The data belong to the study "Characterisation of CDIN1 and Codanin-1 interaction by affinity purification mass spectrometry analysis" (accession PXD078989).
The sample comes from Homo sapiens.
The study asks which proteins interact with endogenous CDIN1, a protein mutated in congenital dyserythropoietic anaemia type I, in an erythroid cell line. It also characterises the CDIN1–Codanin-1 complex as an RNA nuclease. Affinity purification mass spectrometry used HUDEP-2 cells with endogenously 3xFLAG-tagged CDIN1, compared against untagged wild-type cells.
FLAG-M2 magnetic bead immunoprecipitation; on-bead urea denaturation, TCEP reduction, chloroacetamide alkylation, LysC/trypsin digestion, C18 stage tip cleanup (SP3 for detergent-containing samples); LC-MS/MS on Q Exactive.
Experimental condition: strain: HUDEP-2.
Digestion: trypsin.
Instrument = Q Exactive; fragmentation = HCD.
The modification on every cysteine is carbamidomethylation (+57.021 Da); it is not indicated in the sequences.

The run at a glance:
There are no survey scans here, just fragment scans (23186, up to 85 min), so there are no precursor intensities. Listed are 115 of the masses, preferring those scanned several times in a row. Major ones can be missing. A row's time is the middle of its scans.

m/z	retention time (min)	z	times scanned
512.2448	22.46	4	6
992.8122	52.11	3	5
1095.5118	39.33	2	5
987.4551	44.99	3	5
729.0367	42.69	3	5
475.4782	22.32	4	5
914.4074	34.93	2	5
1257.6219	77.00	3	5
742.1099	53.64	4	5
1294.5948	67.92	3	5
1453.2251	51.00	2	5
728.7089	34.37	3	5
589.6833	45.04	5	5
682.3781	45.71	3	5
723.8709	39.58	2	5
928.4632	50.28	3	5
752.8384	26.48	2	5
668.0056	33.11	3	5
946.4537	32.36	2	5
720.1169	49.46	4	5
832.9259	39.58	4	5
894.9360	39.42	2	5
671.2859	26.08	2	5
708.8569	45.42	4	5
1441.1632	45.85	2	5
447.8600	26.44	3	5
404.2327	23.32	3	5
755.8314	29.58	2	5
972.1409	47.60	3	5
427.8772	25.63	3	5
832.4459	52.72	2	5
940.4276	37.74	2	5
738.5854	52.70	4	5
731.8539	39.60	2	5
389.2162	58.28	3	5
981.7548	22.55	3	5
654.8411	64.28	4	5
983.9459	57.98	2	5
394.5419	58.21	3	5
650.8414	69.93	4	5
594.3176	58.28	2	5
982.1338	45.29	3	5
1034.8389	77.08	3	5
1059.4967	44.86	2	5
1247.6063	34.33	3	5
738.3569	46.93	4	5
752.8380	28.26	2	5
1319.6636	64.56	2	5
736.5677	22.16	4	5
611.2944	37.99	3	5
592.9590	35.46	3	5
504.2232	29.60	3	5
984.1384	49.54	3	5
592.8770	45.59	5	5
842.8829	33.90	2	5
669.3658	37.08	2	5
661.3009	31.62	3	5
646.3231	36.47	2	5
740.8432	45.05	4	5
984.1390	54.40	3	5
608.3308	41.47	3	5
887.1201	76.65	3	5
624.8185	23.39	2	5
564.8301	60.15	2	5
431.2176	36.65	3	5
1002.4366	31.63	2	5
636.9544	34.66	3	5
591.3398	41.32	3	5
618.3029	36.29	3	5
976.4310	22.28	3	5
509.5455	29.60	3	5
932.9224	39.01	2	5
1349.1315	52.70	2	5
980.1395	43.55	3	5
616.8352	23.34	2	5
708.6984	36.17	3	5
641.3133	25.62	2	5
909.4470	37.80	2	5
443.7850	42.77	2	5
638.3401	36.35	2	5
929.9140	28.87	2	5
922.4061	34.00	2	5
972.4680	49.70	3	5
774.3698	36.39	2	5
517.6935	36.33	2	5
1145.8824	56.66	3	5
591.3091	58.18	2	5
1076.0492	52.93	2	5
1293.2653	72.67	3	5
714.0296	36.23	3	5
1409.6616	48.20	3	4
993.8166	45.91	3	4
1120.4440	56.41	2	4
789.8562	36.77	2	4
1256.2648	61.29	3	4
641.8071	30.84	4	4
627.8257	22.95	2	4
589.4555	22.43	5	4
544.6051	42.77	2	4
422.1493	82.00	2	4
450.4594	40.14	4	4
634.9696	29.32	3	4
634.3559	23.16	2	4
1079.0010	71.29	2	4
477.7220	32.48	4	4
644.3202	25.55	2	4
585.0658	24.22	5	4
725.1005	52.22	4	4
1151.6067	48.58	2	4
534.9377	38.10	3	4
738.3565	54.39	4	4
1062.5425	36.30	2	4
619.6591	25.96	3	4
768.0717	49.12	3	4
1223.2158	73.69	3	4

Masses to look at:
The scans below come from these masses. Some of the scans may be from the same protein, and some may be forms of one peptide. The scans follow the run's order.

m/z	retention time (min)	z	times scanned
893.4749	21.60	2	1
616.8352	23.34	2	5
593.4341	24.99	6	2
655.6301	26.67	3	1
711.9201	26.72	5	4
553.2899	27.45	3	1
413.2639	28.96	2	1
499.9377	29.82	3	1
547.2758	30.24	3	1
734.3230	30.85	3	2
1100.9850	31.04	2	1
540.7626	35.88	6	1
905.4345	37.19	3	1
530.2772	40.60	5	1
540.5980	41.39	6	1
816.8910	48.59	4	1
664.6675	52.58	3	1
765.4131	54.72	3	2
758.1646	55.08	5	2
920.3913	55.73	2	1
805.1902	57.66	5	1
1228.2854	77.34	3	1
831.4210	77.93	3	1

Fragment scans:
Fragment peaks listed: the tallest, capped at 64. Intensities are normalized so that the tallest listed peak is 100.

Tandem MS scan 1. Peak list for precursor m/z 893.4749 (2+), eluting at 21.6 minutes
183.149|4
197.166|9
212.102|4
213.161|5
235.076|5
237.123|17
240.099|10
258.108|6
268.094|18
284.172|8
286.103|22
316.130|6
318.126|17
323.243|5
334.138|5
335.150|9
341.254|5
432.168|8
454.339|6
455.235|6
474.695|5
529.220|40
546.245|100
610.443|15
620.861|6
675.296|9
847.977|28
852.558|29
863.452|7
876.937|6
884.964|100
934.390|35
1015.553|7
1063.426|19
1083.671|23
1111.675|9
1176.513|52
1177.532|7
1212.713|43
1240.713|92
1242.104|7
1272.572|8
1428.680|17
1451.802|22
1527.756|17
Potential peptides:
1. KIVLRLECVEPNCR (99%)
From: Large ribosomal subunit protein eL42 (RPL36A, P83881) (or a close relative)
Fragment ions:
mz,ion
884.964,p-17(2+)
546.245,y(4)
1240.713,b(10)
1176.513,y(9)
1212.713,a(10)
529.220,y(4)-17
934.390,y(7)
852.558,b(7)
1083.671,a(9)
1451.802,b(12)
1063.426,y(8)
1527.756,y(12)-17
1428.680,y(11)-17
318.126,y(2)-17
610.443,b(5)
675.296,y(5)
1111.675,b(9)
335.150,y(2)
432.168,y(3)-17
620.861,b(10)(2+)
454.339,b(4)
213.161,int. IV
341.254,b(3)
323.243,b(3)-18
212.102,int. PN

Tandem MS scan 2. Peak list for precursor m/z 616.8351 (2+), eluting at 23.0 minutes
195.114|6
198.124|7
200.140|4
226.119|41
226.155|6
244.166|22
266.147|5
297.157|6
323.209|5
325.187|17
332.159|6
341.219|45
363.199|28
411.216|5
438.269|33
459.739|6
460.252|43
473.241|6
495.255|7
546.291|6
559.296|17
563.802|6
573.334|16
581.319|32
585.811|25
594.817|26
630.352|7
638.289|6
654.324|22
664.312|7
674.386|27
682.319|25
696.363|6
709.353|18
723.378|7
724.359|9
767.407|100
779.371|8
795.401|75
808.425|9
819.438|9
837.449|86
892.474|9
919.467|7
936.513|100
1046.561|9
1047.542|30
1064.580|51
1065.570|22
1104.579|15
Potential peptides:
1. QPAYVKELER (65%)
2. QPAVYKELER (20%)
Two adjacent residues could be the other way round.
From: Syndetin (VPS50, Q96JG6), if the peptide is right
Fragment ions under the best match:
mz,ion
936.513,y(7)
460.252,y(7)-17(2+)
226.119,b(2)
674.386,y(5)
198.124,a(2)
332.159,int. PAY
546.291,y(4)
297.157,b(3)

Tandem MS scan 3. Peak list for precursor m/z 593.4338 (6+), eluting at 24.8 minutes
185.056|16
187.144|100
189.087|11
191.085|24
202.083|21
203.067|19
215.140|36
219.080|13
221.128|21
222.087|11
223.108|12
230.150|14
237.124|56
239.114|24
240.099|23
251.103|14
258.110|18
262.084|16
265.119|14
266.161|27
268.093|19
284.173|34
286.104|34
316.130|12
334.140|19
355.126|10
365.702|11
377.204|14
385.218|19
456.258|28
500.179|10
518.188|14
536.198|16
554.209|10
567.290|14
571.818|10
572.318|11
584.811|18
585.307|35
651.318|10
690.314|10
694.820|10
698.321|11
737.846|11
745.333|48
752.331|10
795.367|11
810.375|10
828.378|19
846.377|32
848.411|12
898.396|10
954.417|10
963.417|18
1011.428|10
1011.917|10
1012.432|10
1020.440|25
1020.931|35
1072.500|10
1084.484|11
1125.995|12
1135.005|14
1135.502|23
Potential peptides:
1. DSTYSMSSTLTLTKDEYERHNSYTCEATHK (90%)
Fragment ions:
mz,ion
745.333,y(6)
585.307,y(5)
286.104,b(3)-18
284.173,y(2)
846.377,y(7)
456.258,y(4)
266.161,y(2)-18
1020.440,y(16)(2+)
1135.502,y(18)(2+) 13C
385.218,y(3)
828.378,y(20)(3+)
203.067,b(2)
536.198,b(5)-18
185.056,b(2)-18
1135.005,y(18)(2+)
567.290,y(5)-18
1125.995,y(18)-18(2+)
1084.484,y(17)(2+)
554.209,b(5)
1011.917,y(16)-17(2+)
1011.428,y(16)-18(2+)
898.396,y(14)(2+)
954.417,y(15)-17(2+)
752.331,y(12)(2+)

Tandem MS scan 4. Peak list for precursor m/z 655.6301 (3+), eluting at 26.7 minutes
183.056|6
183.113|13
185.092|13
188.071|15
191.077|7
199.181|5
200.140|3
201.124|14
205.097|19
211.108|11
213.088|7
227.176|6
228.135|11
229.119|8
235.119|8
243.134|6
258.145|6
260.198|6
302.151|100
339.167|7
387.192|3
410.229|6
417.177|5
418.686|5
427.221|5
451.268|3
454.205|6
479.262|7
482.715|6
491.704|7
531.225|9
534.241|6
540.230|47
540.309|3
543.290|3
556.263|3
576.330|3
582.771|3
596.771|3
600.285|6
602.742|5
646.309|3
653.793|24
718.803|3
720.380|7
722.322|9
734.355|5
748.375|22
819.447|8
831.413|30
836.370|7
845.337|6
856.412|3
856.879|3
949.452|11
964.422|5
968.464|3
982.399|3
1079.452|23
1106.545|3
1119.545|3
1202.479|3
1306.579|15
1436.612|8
Potential peptides:
1. LNPHRESDGGAGDLEDPW (90%)
From: Isoform Beta-2 of Protein phosphatase 1B (PPM1B, O75688-2)
Fragment ions:
mz,ion
302.151,y(2)
653.793,b(13)(2+)
205.097,y(1)
1306.579,b(13)
949.452,b(8)
228.135,b(2)
211.108,b(2)-17
722.322,int. PHRESD
417.177,y(3)
200.140,a(2)

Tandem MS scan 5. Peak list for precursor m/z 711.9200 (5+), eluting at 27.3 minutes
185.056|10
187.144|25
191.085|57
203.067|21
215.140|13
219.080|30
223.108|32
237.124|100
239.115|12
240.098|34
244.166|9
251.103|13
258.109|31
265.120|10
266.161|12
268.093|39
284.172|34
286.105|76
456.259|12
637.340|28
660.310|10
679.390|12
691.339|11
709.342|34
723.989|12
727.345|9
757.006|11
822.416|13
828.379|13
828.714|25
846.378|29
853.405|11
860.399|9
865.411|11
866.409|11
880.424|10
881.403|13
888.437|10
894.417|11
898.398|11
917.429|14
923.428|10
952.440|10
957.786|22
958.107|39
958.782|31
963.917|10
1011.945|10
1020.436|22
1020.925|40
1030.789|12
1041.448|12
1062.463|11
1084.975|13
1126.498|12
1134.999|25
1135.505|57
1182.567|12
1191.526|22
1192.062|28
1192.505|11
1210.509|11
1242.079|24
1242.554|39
Same neutral mass as scan 3, in a different charge state, but 2 min later. Shared peaks include that scan's b(2), y(2), y(4), y(7), y(14)(2+), y(16)(2+), y(18)(2+) and y(20)(3+).
Potential peptides:
1. DSTYSMSSTLTLTKDEYERHNSYTCEATHK (90%)
Fragment ions:
mz,ion
286.105,b(3)-18
1135.505,y(18)(2+) 13C
284.172,y(2)
846.378,y(7)
828.714,y(20)(3+) 13C
1134.999,y(18)(2+)
1242.079,y(20)(2+)
957.786,y(24)(3+)
1020.436,y(16)(2+)
1191.526,y(19)(2+)
203.067,b(2)
828.379,y(20)(3+)
456.259,y(4)
1126.498,y(18)-17(2+)
266.161,y(2)-18
1192.505,y(10)-18
757.006,y(18)(3+)
898.398,y(14)(2+)
1210.509,y(10)
185.056,b(2)-18

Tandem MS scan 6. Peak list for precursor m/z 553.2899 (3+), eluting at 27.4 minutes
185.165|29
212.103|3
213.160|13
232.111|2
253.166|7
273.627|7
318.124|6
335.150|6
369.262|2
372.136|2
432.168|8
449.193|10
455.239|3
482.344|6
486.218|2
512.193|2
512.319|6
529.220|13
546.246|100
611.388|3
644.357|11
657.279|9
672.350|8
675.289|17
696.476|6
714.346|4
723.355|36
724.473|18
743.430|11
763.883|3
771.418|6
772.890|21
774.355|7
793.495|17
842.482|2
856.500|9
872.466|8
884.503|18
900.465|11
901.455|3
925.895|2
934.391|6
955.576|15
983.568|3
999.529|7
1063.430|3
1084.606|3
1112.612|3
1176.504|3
Compared with scan 1, the neutral mass is about 128.09 Da lighter. Recurring here: that scan's y(2), y(4), y(5), y(7), y(8) and y(9). Moved by the same mass: that scan's b(5) to 482.344 (b(4) here), b(7) to 724.473 (b(6) here), b(9) to 983.568 (b(8) here), b(10) to 1112.612 (b(9) here).
Potential peptides:
1. IVLRLECVEPNCR (99%)
From: Large ribosomal subunit protein eL42 (RPL36A, P83881) (or a close relative)
Fragment ions:
mz,ion
546.246,y(4)
723.355,y(11)(2+)
185.165,a(2)
772.890,y(12)(2+)
884.503,b(7)
724.473,b(6)
675.289,y(5)
955.576,a(8)
529.220,y(4)-17
213.160,b(2)
449.193,y(3)
657.279,y(5)-18
432.168,y(3)-17
774.355,y(6)
273.627,y(4)(2+)
512.319,int. LRLE
696.476,a(6)
934.391,y(7)
318.124,y(2)-17
335.150,y(2)
482.344,b(4)
714.346,y(11)-18(2+)
763.883,y(12)-18(2+)
1063.430,y(8)
983.568,b(8)
1112.612,b(9)
1176.504,y(9)
212.103,int. PN
372.136,int. PNC
369.262,int. VLR

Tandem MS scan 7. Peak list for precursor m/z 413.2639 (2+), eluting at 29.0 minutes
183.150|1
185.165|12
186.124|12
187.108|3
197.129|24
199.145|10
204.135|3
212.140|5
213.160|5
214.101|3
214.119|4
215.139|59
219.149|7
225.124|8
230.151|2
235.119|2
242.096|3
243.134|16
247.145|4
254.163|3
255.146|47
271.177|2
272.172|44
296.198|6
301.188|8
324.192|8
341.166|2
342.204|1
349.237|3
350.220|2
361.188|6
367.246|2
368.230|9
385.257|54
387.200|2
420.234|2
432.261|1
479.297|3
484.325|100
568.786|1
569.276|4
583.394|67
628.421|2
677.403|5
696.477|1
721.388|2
Potential peptides:
1. ELVVLPR (99%)
From: MOB kinase activator 2 (MOB2, Q70IA6)
Fragment ions:
mz,ion
484.325,y(4)
583.394,y(5)
215.139,a(2)
385.257,y(3)
255.146,y(2)-17
272.172,y(2)
243.134,b(2)
185.165,int. LV-28
199.145,int. VV
368.230,y(3)-17
324.192,b(3)-18
225.124,b(2)-18
213.160,int. LV
254.163,y(2)-18
367.246,y(3)-18
696.477,y(6)
342.204,b(3)

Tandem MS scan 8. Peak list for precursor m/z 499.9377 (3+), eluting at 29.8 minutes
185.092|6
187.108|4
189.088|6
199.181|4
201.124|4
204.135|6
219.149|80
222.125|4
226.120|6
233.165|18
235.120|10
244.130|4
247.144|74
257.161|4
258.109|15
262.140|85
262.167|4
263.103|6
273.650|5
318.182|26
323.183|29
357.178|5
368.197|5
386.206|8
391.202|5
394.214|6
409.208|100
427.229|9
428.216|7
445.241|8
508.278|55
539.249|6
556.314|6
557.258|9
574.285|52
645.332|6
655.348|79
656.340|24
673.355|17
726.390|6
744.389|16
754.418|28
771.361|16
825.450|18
Potential peptides:
1. STKQEVAVFVFDK (99%)
From: SCY1-like protein 2 (SCYL2, Q6P3W7)
Fragment ions:
mz,ion
409.208,y(3)
262.140,y(2)
219.149,int. VF-28
655.348,y(5)
247.144,int. VF
508.278,y(4)
574.285,b(5)
754.418,y(6)
318.182,int. AVF
825.450,y(7)
673.355,b(6)
744.389,b(7)
258.109,int. QE
427.229,b(4)-18
557.258,b(5)-17
445.241,b(4)
386.206,int. KQE
428.216,b(4)-17
189.088,b(2)
394.214,int. FVF
263.103,int. FD
357.178,int. QEV
391.202,y(3)-18
244.130,y(2)-18
257.161,int. KQ

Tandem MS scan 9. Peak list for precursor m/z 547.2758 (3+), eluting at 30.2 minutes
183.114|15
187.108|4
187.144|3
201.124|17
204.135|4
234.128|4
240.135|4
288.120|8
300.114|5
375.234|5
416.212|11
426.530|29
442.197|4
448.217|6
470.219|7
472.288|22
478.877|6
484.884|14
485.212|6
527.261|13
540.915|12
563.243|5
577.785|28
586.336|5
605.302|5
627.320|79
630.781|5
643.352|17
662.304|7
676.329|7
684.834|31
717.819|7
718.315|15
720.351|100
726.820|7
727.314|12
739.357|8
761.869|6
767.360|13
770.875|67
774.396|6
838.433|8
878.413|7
Potential peptides: no reliable match

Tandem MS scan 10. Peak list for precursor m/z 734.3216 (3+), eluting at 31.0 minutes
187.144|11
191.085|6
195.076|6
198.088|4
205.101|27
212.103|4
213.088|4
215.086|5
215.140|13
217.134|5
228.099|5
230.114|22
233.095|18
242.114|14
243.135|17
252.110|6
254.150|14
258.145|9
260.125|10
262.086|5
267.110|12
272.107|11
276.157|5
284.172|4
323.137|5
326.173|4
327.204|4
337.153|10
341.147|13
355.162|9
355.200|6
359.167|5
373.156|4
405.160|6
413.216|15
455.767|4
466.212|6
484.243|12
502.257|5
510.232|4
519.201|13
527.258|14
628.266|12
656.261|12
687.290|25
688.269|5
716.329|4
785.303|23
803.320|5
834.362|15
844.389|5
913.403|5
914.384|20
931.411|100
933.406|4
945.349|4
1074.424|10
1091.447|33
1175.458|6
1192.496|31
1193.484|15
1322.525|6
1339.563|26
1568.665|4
Potential peptides:
1. MTGTLETQFTCPFCNHEK (99%)
From: Transcription elongation factor 1 homolog (ELOF1, P60002)
Fragment ions:
mz,ion
931.411,y(7)
1091.447,y(8)
1192.496,y(9)
205.101,a(2)
1339.563,y(10)
687.290,y(5)
785.303,int. PFCNHE
230.114,int. TQ
914.384,y(7)-17
233.095,b(2)
243.135,int. LE
834.362,y(6)
413.216,y(3)
242.114,int. TGT-18
527.258,y(4)
519.201,int. PFCN
215.140,int. TL
267.110,int. HE
656.261,int. PFCNH
187.144,int. TL-28
272.107,b(3)-18
260.125,int. TGT
1074.424,y(8)-17
258.145,y(2)-18
252.110,int. NH
1175.458,y(9)-17
405.160,int. CPF
1322.525,y(10)-17
466.212,y(7)(2+)
262.086,int. TC
913.403,y(7)-18
844.389,b(8)-18
215.086,b(2)-18
276.157,y(2)
212.103,int. TQ-18
1568.665,y(12)
373.156,b(4)-18
510.232,y(4)-17
716.329,b(7)-18

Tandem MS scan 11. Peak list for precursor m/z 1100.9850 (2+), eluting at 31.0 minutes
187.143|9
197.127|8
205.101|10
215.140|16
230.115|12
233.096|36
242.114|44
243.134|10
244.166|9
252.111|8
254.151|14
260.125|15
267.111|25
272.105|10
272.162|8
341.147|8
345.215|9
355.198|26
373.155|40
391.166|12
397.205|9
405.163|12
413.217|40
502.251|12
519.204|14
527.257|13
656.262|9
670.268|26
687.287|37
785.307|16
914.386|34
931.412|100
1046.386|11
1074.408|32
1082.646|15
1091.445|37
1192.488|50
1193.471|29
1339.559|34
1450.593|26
Same neutral mass as scan 10, at another charge and at about the same time. The peaks in common include that scan's b(2), y(3), y(4), y(5), y(7), y(8), y(9) and y(10).
Potential peptides:
1. MTGTLETQFTCPFCNHEK (90%)
From: Transcription elongation factor 1 homolog (ELOF1, P60002)
Fragment ions:
mz,ion
931.412,y(7)
1192.488,y(9)
242.114,int. TGT-18
413.217,y(3)
373.155,b(4)-18
1091.445,y(8)
687.287,y(5)
233.096,b(2)
914.386,y(7)-17
1339.559,y(10)
1074.408,y(8)-17
670.268,y(5)-17
1450.593,y(11)-17
267.111,int. HE
785.307,int. PFCNHE
215.140,int. TL
260.125,int. TGT
254.151,int. GTL-18
519.204,int. PFCN
527.257,y(4)
230.115,int. TQ
391.166,b(4)
405.163,int. CPF
243.134,int. LE
272.105,b(3)-18
205.101,a(2)
656.262,int. PFCNH
187.143,int. TL-28
272.162,int. GTL
252.111,int. NH
197.127,int. TL-18

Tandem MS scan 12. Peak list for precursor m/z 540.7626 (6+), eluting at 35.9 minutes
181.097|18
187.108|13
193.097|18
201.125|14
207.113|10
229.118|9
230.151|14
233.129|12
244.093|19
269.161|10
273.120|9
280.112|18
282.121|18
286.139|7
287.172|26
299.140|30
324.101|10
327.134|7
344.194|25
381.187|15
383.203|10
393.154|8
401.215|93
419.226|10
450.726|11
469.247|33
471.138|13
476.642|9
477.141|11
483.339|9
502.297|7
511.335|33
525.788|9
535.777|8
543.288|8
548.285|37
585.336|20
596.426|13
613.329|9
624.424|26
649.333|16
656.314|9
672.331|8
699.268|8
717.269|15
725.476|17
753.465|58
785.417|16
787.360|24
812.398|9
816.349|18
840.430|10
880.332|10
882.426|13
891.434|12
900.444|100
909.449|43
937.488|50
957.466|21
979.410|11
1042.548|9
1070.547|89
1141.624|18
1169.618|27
Potential peptides:
1. ISRVEAEDVGVYYCAN[Deamidated]LQELPYTFGGGTK via the M+2 peak (40%)
2. ISRVEAEDVGVYYCANLQ[Deamidated]ELPYTFGGGTK via the M+2 peak (15%)
3. ISRVEAEDVGVYYCANLQELPYTFGGGTK via the M+3 peak (5%)
Deamidation and a 13C precursor both add about 1 Da.
Fragment ions under the best match:
mz,ion
900.444,b(8)
401.215,y(5)-18
909.449,y(9)-18
548.285,y(6)-18
287.172,y(3)-18
344.194,y(4)-18
585.336,b(5)
649.333,y(12)(2+)
785.417,b(7)
201.125,b(2)
230.151,y(2)-18
882.426,b(8)-18
450.726,b(8)(2+)
419.226,y(5)
273.120,int. GGGT
812.398,y(8)-18

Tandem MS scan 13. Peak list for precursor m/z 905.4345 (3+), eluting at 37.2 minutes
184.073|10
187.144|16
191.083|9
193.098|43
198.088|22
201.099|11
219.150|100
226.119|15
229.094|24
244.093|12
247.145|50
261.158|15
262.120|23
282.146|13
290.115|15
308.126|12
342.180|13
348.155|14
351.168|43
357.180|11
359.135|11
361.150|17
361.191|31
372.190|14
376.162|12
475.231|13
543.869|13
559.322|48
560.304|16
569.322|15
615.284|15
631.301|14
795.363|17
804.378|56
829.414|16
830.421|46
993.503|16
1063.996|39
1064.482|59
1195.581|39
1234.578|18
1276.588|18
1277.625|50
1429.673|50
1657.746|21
Potential peptides:
1. VFNNIGADLLTGSESENKEDGLQNK with a sodium ion in place of a proton (+21.982 Da) (unlocalised) (40%)
From: SCY1-like protein 2 (SCYL2, Q6P3W7), if the peptide is right
Fragment ions:
mz,ion
219.150,a(2)
247.145,b(2)
559.322,y(5)
1063.996,y(20)(2+)
361.191,b(3)
1657.746,y(15)
1234.578,y(23)(2+)
261.158,y(2)
372.190,y(3)-17
631.301,y(11)(2+)
342.180,int. NNI
475.231,b(4)
244.093,int. GAD
376.162,int. FNN
357.180,int. IGAD

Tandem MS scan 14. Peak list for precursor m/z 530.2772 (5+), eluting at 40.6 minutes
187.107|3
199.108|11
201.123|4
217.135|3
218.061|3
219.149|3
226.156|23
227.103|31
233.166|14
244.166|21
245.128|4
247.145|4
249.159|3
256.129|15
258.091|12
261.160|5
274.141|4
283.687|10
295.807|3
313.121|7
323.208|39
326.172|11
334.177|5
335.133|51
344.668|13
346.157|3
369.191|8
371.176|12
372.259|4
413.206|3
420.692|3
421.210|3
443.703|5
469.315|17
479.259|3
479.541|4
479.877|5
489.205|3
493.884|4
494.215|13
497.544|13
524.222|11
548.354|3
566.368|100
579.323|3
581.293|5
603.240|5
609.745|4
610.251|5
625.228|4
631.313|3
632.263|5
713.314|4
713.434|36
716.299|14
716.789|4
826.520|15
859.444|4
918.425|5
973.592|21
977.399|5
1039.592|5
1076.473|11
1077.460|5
Potential peptides:
1. GCKPCICTVPEVSSVFIFPPKPK (99%)
Fragment ions:
mz,ion
566.368,y(5)
323.208,int. PPK
713.434,y(6)
226.156,y(2)-18
244.166,y(2)
973.592,y(8)
469.315,y(4)
256.129,int. VSS-18
826.520,y(7)
371.176,int. PCI
326.172,int. VPE
1076.473,b(9)
283.687,y(5)(2+)
603.240,b(5)
977.399,b(8)
334.177,int. SVF
274.141,int. VSS
372.259,y(3)
218.061,b(2)
421.210,int. SSVF
413.206,int. PEVS
489.205,b(8)(2+)
346.157,b(3)

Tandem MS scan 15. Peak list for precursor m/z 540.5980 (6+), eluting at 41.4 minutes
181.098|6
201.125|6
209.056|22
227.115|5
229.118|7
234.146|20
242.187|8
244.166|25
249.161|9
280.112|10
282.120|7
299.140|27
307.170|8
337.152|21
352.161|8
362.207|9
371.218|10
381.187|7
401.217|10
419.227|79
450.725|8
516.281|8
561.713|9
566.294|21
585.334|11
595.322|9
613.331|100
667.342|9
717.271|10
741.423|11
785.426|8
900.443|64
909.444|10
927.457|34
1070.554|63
Potential peptides:
1. ISRVEAEDVGVYYCAN[Deamidated]LQELPYTFGGGTK via the M+1 peak (45%)
2. ISRVEAEDVGVYYCANLQELPYTFGGGTK via the M+2 peak (30%)
3. ISRVEAEDVGVYYCANLQ[Deamidated]ELPYTFGGGTK via the M+1 peak (15%)
Deamidation and a 13C precursor both add about 1 Da.
Fragment ions under the best match:
mz,ion
419.227,y(5)
900.443,b(8)
927.457,y(9)
566.294,y(6)
585.334,b(5)
401.217,y(5)-18
909.444,y(9)-18
362.207,y(4)
667.342,y(7)
785.426,b(7)
450.725,b(8)(2+)
201.125,b(2)

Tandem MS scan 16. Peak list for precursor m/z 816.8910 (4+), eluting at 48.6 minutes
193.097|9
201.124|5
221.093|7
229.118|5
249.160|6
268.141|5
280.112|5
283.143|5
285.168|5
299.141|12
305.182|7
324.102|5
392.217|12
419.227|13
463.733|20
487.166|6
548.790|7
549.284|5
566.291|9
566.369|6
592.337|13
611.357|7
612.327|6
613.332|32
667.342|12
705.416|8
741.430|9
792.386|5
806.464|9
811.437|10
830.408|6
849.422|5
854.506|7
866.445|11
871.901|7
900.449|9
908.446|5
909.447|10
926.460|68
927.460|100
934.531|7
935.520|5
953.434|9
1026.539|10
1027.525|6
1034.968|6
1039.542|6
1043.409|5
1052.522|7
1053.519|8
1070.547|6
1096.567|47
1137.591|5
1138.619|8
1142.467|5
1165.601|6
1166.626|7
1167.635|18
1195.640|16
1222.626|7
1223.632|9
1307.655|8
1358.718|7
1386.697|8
Potential peptides:
1. [Formyl]-ISRVEAEDVGVYYCANLQELPYTFGGGTK (30%)
2. IS[Formyl]RVEAEDVGVYYCANLQELPYTFGGGTK (5%)
Positional isomers that this scan does not fully resolve.
Fragment ions under the best match:
mz,ion
927.460,y(9)
613.332,b(5)
419.227,y(5)
667.342,y(7)
909.447,y(9)-18
566.291,y(6)
305.182,y(3)
830.408,y(8)
487.166,int. YYC
1165.601,b(11)-18
229.118,b(2)
201.124,a(2)

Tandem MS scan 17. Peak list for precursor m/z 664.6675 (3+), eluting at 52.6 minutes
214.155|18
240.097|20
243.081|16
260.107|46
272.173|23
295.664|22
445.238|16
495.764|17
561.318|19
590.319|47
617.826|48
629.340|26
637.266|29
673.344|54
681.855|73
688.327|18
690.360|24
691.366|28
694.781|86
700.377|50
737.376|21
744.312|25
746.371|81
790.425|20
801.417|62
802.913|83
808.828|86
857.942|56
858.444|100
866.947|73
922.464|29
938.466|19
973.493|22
Potential peptides:
1. MQQLEQMLTALDQMRR (99%)
From: Signal transducer and activator of transcription 3 (STAT3, P40763)
Fragment ions:
mz,ion
858.444,y(14)-17(2+)
802.913,y(13)(2+)
746.371,y(12)(2+)
866.947,y(14)(2+)
681.855,y(11)(2+)
857.942,y(14)-18(2+)
673.344,y(11)-17(2+)
617.826,y(10)(2+)
590.319,y(4)
260.107,b(2)
922.464,y(15)-17(2+)
295.664,y(4)(2+)
973.493,y(8)-17
737.376,y(12)-18(2+)
688.327,y(5)-17
495.764,y(8)(2+)
445.238,y(7)(2+)
243.081,b(2)-17

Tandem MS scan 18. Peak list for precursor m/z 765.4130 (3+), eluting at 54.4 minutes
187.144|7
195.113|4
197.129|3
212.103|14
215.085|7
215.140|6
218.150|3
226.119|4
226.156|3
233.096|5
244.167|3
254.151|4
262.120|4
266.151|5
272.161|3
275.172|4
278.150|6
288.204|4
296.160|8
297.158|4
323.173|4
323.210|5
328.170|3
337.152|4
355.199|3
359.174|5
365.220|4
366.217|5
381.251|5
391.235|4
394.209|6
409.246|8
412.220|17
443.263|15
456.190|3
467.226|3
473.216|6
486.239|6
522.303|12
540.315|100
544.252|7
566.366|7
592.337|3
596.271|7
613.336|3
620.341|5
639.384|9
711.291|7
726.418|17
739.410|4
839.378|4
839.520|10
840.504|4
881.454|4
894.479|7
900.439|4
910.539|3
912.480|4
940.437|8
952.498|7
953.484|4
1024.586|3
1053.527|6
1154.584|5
Potential peptides:
1. MTLGTPPTLPNFNALSVPPAGAK (90%)
From: SCY1-like protein 2 (SCYL2, Q6P3W7)
Fragment ions:
mz,ion
540.315,y(6)
726.418,y(8)
443.263,y(5)
212.103,int. PN
639.384,y(7)
409.246,int. PPTL
296.160,int. TPP
187.144,int. TL-28
215.085,b(2)-18
894.479,b(9)-18
544.252,int. PNFNA
394.209,int. PPAGA
473.216,int. PNFN
278.150,int. TPP-18
486.239,b(5)-18
215.140,int. TL
266.151,int. PPA
620.341,int. PPTLPN
359.174,int. PNF
233.096,b(2)
323.173,int. PPAG
262.120,int. NF
297.158,int. PAGA
365.220,int. VPPA
275.172,y(3)
226.119,int. PAG
739.410,y(15)-18(2+)
912.480,b(9)
254.151,int. TLG-18
195.113,int. PP
355.199,y(8)-17(2+)
910.539,y(10)
328.170,b(3)-18
197.129,int. VP
272.161,int. TLG
218.150,y(2)
1024.586,y(11)

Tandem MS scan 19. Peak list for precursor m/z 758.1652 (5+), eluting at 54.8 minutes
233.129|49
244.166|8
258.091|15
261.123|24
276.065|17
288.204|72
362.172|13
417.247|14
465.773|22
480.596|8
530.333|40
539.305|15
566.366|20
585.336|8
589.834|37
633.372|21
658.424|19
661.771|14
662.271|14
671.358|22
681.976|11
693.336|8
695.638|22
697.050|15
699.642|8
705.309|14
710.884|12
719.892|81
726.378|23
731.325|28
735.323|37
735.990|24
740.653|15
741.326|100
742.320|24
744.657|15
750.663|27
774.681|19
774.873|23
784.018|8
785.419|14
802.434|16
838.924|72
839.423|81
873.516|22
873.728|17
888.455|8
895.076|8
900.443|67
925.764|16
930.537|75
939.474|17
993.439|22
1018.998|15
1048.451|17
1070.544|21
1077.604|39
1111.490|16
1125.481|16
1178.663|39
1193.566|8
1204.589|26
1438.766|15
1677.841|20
Potential peptides: unassigned

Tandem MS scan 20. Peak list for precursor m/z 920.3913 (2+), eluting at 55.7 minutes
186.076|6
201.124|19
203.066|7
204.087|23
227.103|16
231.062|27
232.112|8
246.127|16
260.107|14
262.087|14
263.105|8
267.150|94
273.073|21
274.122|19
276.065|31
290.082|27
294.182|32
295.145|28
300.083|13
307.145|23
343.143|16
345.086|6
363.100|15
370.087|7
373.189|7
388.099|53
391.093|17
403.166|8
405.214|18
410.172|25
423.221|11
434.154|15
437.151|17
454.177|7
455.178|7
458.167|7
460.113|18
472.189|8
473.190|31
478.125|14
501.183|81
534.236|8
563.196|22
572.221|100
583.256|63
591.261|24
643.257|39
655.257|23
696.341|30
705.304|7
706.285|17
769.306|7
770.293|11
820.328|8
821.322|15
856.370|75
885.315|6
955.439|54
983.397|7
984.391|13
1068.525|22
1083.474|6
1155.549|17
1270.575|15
Potential peptides:
1. FFDCDSLVCLCEFK (99%)
From: p21-activated protein kinase-interacting protein 1 (PAK1IP1, Q9NWT1)
Fragment ions:
mz,ion
267.150,a(2)
856.370,y(6)
583.256,y(4)
955.439,y(7)
294.182,y(2)
696.341,y(5)
295.145,b(2)
410.172,b(3)
1068.525,y(8)
563.196,int. CLCE
405.214,y(3)-18
391.093,int. DCD
437.151,int. CEF
1155.549,y(9)
1270.575,y(10)
434.154,int. CLC
363.100,int. CDS
478.125,int. DCDS
423.221,y(3)
403.166,int. LCE
373.189,int. LVC
345.086,int. CDS-18

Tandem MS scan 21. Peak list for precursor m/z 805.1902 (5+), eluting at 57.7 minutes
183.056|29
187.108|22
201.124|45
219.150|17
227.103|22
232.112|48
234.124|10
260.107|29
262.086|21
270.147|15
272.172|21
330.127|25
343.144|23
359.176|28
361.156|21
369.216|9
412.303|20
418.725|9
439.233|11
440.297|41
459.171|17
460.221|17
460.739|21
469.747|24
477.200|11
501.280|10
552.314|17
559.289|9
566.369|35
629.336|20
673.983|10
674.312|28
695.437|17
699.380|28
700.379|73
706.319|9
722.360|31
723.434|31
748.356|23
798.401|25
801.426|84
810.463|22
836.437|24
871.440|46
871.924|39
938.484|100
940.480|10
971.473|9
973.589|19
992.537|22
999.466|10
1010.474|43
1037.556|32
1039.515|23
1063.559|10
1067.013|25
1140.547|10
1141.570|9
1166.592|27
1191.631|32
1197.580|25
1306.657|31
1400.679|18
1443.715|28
Potential peptides:
1. LRGLPWSCSVEDVQNFLSDCTIHDGAAGVHFIYTR via the M+1 peak (90%)
2. LRGLPWSCSVEDVQN[Deamidated]FLSDCTIHDGAAGVHFIYTR (5%)
Deamidation and a 13C precursor both add about 1 Da.
From: Heterogeneous nuclear ribonucleoprotein F (HNRNPF, P52597)
Fragment ions under the best match:
mz,ion
700.379,y(5) 13C
1010.474,y(18)(2+)
440.297,b(4)
1191.631,y(11)
722.360,y(13)(2+)
1306.657,y(12)
723.434,b(6)
699.380,y(5)
1443.715,y(13)
674.312,y(18)(3+) 13C
1197.580,y(21)(2+)
1067.013,y(19)(2+)
836.437,y(6)
1039.515,b(9)-18
810.463,b(7)
992.537,y(8)
412.303,a(4)
1400.679,b(12)
695.437,a(6)
552.314,y(4)
439.233,y(3)
1140.547,y(20)(2+)
673.983,y(18)(3+)
1063.559,y(9)
559.289,y(10)-17(2+)
418.725,y(6)(2+)

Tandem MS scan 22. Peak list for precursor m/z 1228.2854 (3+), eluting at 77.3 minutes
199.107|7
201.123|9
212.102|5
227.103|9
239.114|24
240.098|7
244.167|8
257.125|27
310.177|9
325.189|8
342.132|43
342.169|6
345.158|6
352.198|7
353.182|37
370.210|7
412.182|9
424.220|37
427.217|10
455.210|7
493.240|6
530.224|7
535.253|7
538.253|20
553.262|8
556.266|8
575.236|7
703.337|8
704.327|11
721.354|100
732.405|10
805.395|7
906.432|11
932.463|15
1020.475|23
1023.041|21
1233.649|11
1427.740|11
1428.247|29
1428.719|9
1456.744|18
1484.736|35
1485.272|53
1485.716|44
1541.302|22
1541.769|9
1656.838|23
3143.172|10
Potential peptides:
1. QQIACIGGPPNICLDRLENWITSLAESQLQTR via the M+1 peak (85%)
From: Signal transducer and activator of transcription 3 (STAT3, P40763)
Fragment ions:
mz,ion
353.182,b(3)-17
424.220,b(4)-17
1484.736,y(26)(2+)
1428.247,y(24)(2+) 13C
257.125,b(2)
239.114,b(2)-18
1656.838,y(29)(2+)
1541.302,y(27)(2+)
1023.041,y(17)(2+)
1427.740,y(24)(2+)
1233.649,y(11)
732.405,y(6)
325.189,int. PNI
240.098,b(2)-17
370.210,b(3)
352.198,b(3)-18
345.158,int. IAC
212.102,int. GGP

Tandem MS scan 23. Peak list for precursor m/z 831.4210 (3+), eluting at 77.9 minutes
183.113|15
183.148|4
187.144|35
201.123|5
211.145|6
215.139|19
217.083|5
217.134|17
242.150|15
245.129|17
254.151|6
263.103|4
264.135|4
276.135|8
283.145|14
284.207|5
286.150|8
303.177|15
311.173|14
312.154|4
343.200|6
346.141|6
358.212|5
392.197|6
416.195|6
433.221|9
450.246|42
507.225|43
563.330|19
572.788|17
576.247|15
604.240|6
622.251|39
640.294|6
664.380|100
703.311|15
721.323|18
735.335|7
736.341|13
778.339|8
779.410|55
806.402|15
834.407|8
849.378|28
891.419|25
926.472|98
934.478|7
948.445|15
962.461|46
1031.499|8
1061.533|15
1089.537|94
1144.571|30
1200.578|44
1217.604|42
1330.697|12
Potential peptides:
1. IPFFDDVGAVTLQYFDTLFQR (99%)
From: SCY1-like protein 2 (SCYL2, Q6P3W7)
Fragment ions:
mz,ion
664.380,y(5)
926.472,y(7)
1089.537,y(8)
779.410,y(6)
962.461,b(9)
1200.578,y(9)-17
507.225,int. PFFD
450.246,y(3)
1217.604,y(9)
622.251,int. PFFDD
187.144,int. TL-28
1144.571,b(11)-18
891.419,b(8)
563.330,y(4)
215.139,int. TL
721.323,int. PFFDDV
217.134,int. PF-28
245.129,int. PF
1061.533,b(10)
303.177,y(2)
183.113,int. VT-18
242.150,int. LQ
1330.697,y(10)
433.221,y(3)-17
286.150,y(2)-17
276.135,int. FQ
834.407,b(7)
735.335,b(6)
392.197,int. PFF
343.200,int. TLQ
211.145,b(2)
217.083,int. DT
358.212,b(3)
201.123,int. VT
263.103,int. FD
183.148,a(2)

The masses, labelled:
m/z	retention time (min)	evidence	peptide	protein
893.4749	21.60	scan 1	KIVLRLECVEPNCR	RPL36A (or a close relative)
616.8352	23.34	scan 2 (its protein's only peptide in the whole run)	QPAYVKELER (uncertain)	VPS50, if the peptide is right (rests on one peptide)
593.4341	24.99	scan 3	DSTYSMSSTLTLTKDEYERHNSYTCEATHK	-
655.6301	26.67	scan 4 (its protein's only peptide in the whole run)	LNPHRESDGGAGDLEDPW	PPM1B (rests on one peptide)
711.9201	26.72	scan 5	DSTYSMSSTLTLTKDEYERHNSYTCEATHK	-
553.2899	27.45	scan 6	IVLRLECVEPNCR	RPL36A (or a close relative)
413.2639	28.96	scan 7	ELVVLPR	MOB2
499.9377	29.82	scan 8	STKQEVAVFVFDK	SCYL2
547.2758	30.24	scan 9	unknown	-
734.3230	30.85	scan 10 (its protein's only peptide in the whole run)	MTGTLETQFTCPFCNHEK	ELOF1 (rests on one peptide)
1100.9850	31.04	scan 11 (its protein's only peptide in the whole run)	MTGTLETQFTCPFCNHEK	ELOF1 (rests on one peptide)
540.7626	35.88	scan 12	ISRVEAEDVGVYYCAN[Deamidated]LQELPYTFGGGTK via the M+2 peak (only a guess)	-
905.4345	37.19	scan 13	VFNNIGADLLTGSESENKEDGLQNK, carrying a sodium ion in place of a proton (+21.982 Da) at an undetermined site (only a guess)	SCYL2, if the peptide is right
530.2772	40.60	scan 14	GCKPCICTVPEVSSVFIFPPKPK	-
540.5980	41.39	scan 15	ISRVEAEDVGVYYCAN[Deamidated]LQELPYTFGGGTK via the M+1 peak (uncertain)	-
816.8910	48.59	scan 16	[Formyl]-ISRVEAEDVGVYYCANLQELPYTFGGGTK (only a guess)	-
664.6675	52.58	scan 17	MQQLEQMLTALDQMRR	STAT3
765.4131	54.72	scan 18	MTLGTPPTLPNFNALSVPPAGAK	SCYL2
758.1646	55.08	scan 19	unknown	-
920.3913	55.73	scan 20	FFDCDSLVCLCEFK	PAK1IP1
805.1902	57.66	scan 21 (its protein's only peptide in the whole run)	LRGLPWSCSVEDVQNFLSDCTIHDGAAGVHFIYTR via the M+1 peak	HNRNPF (rests on one peptide)
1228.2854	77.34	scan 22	QQIACIGGPPNICLDRLENWITSLAESQLQTR via the M+1 peak	STAT3
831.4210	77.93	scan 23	IPFFDDVGAVTLQYFDTLFQR	SCYL2

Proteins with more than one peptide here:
- Scans 1 and 6: 2 peptides of Large ribosomal subunit protein eL42 (RPL36A, P83881). These scans cover residues 65-78 of its 106 residues. Each could also come from a close relative.
- Scans 8, 18 and 23: 3 peptides of SCY1-like protein 2 (SCYL2, Q6P3W7). These scans cover residues 56-68, 324-344 and 806-828 of its 929 residues. Scan 13 may belong here too.
- Scans 17 and 22: 2 peptides of Signal transducer and activator of transcription 3 (STAT3, P40763). These scans cover residues 200-215 and 247-278 of its 770 residues.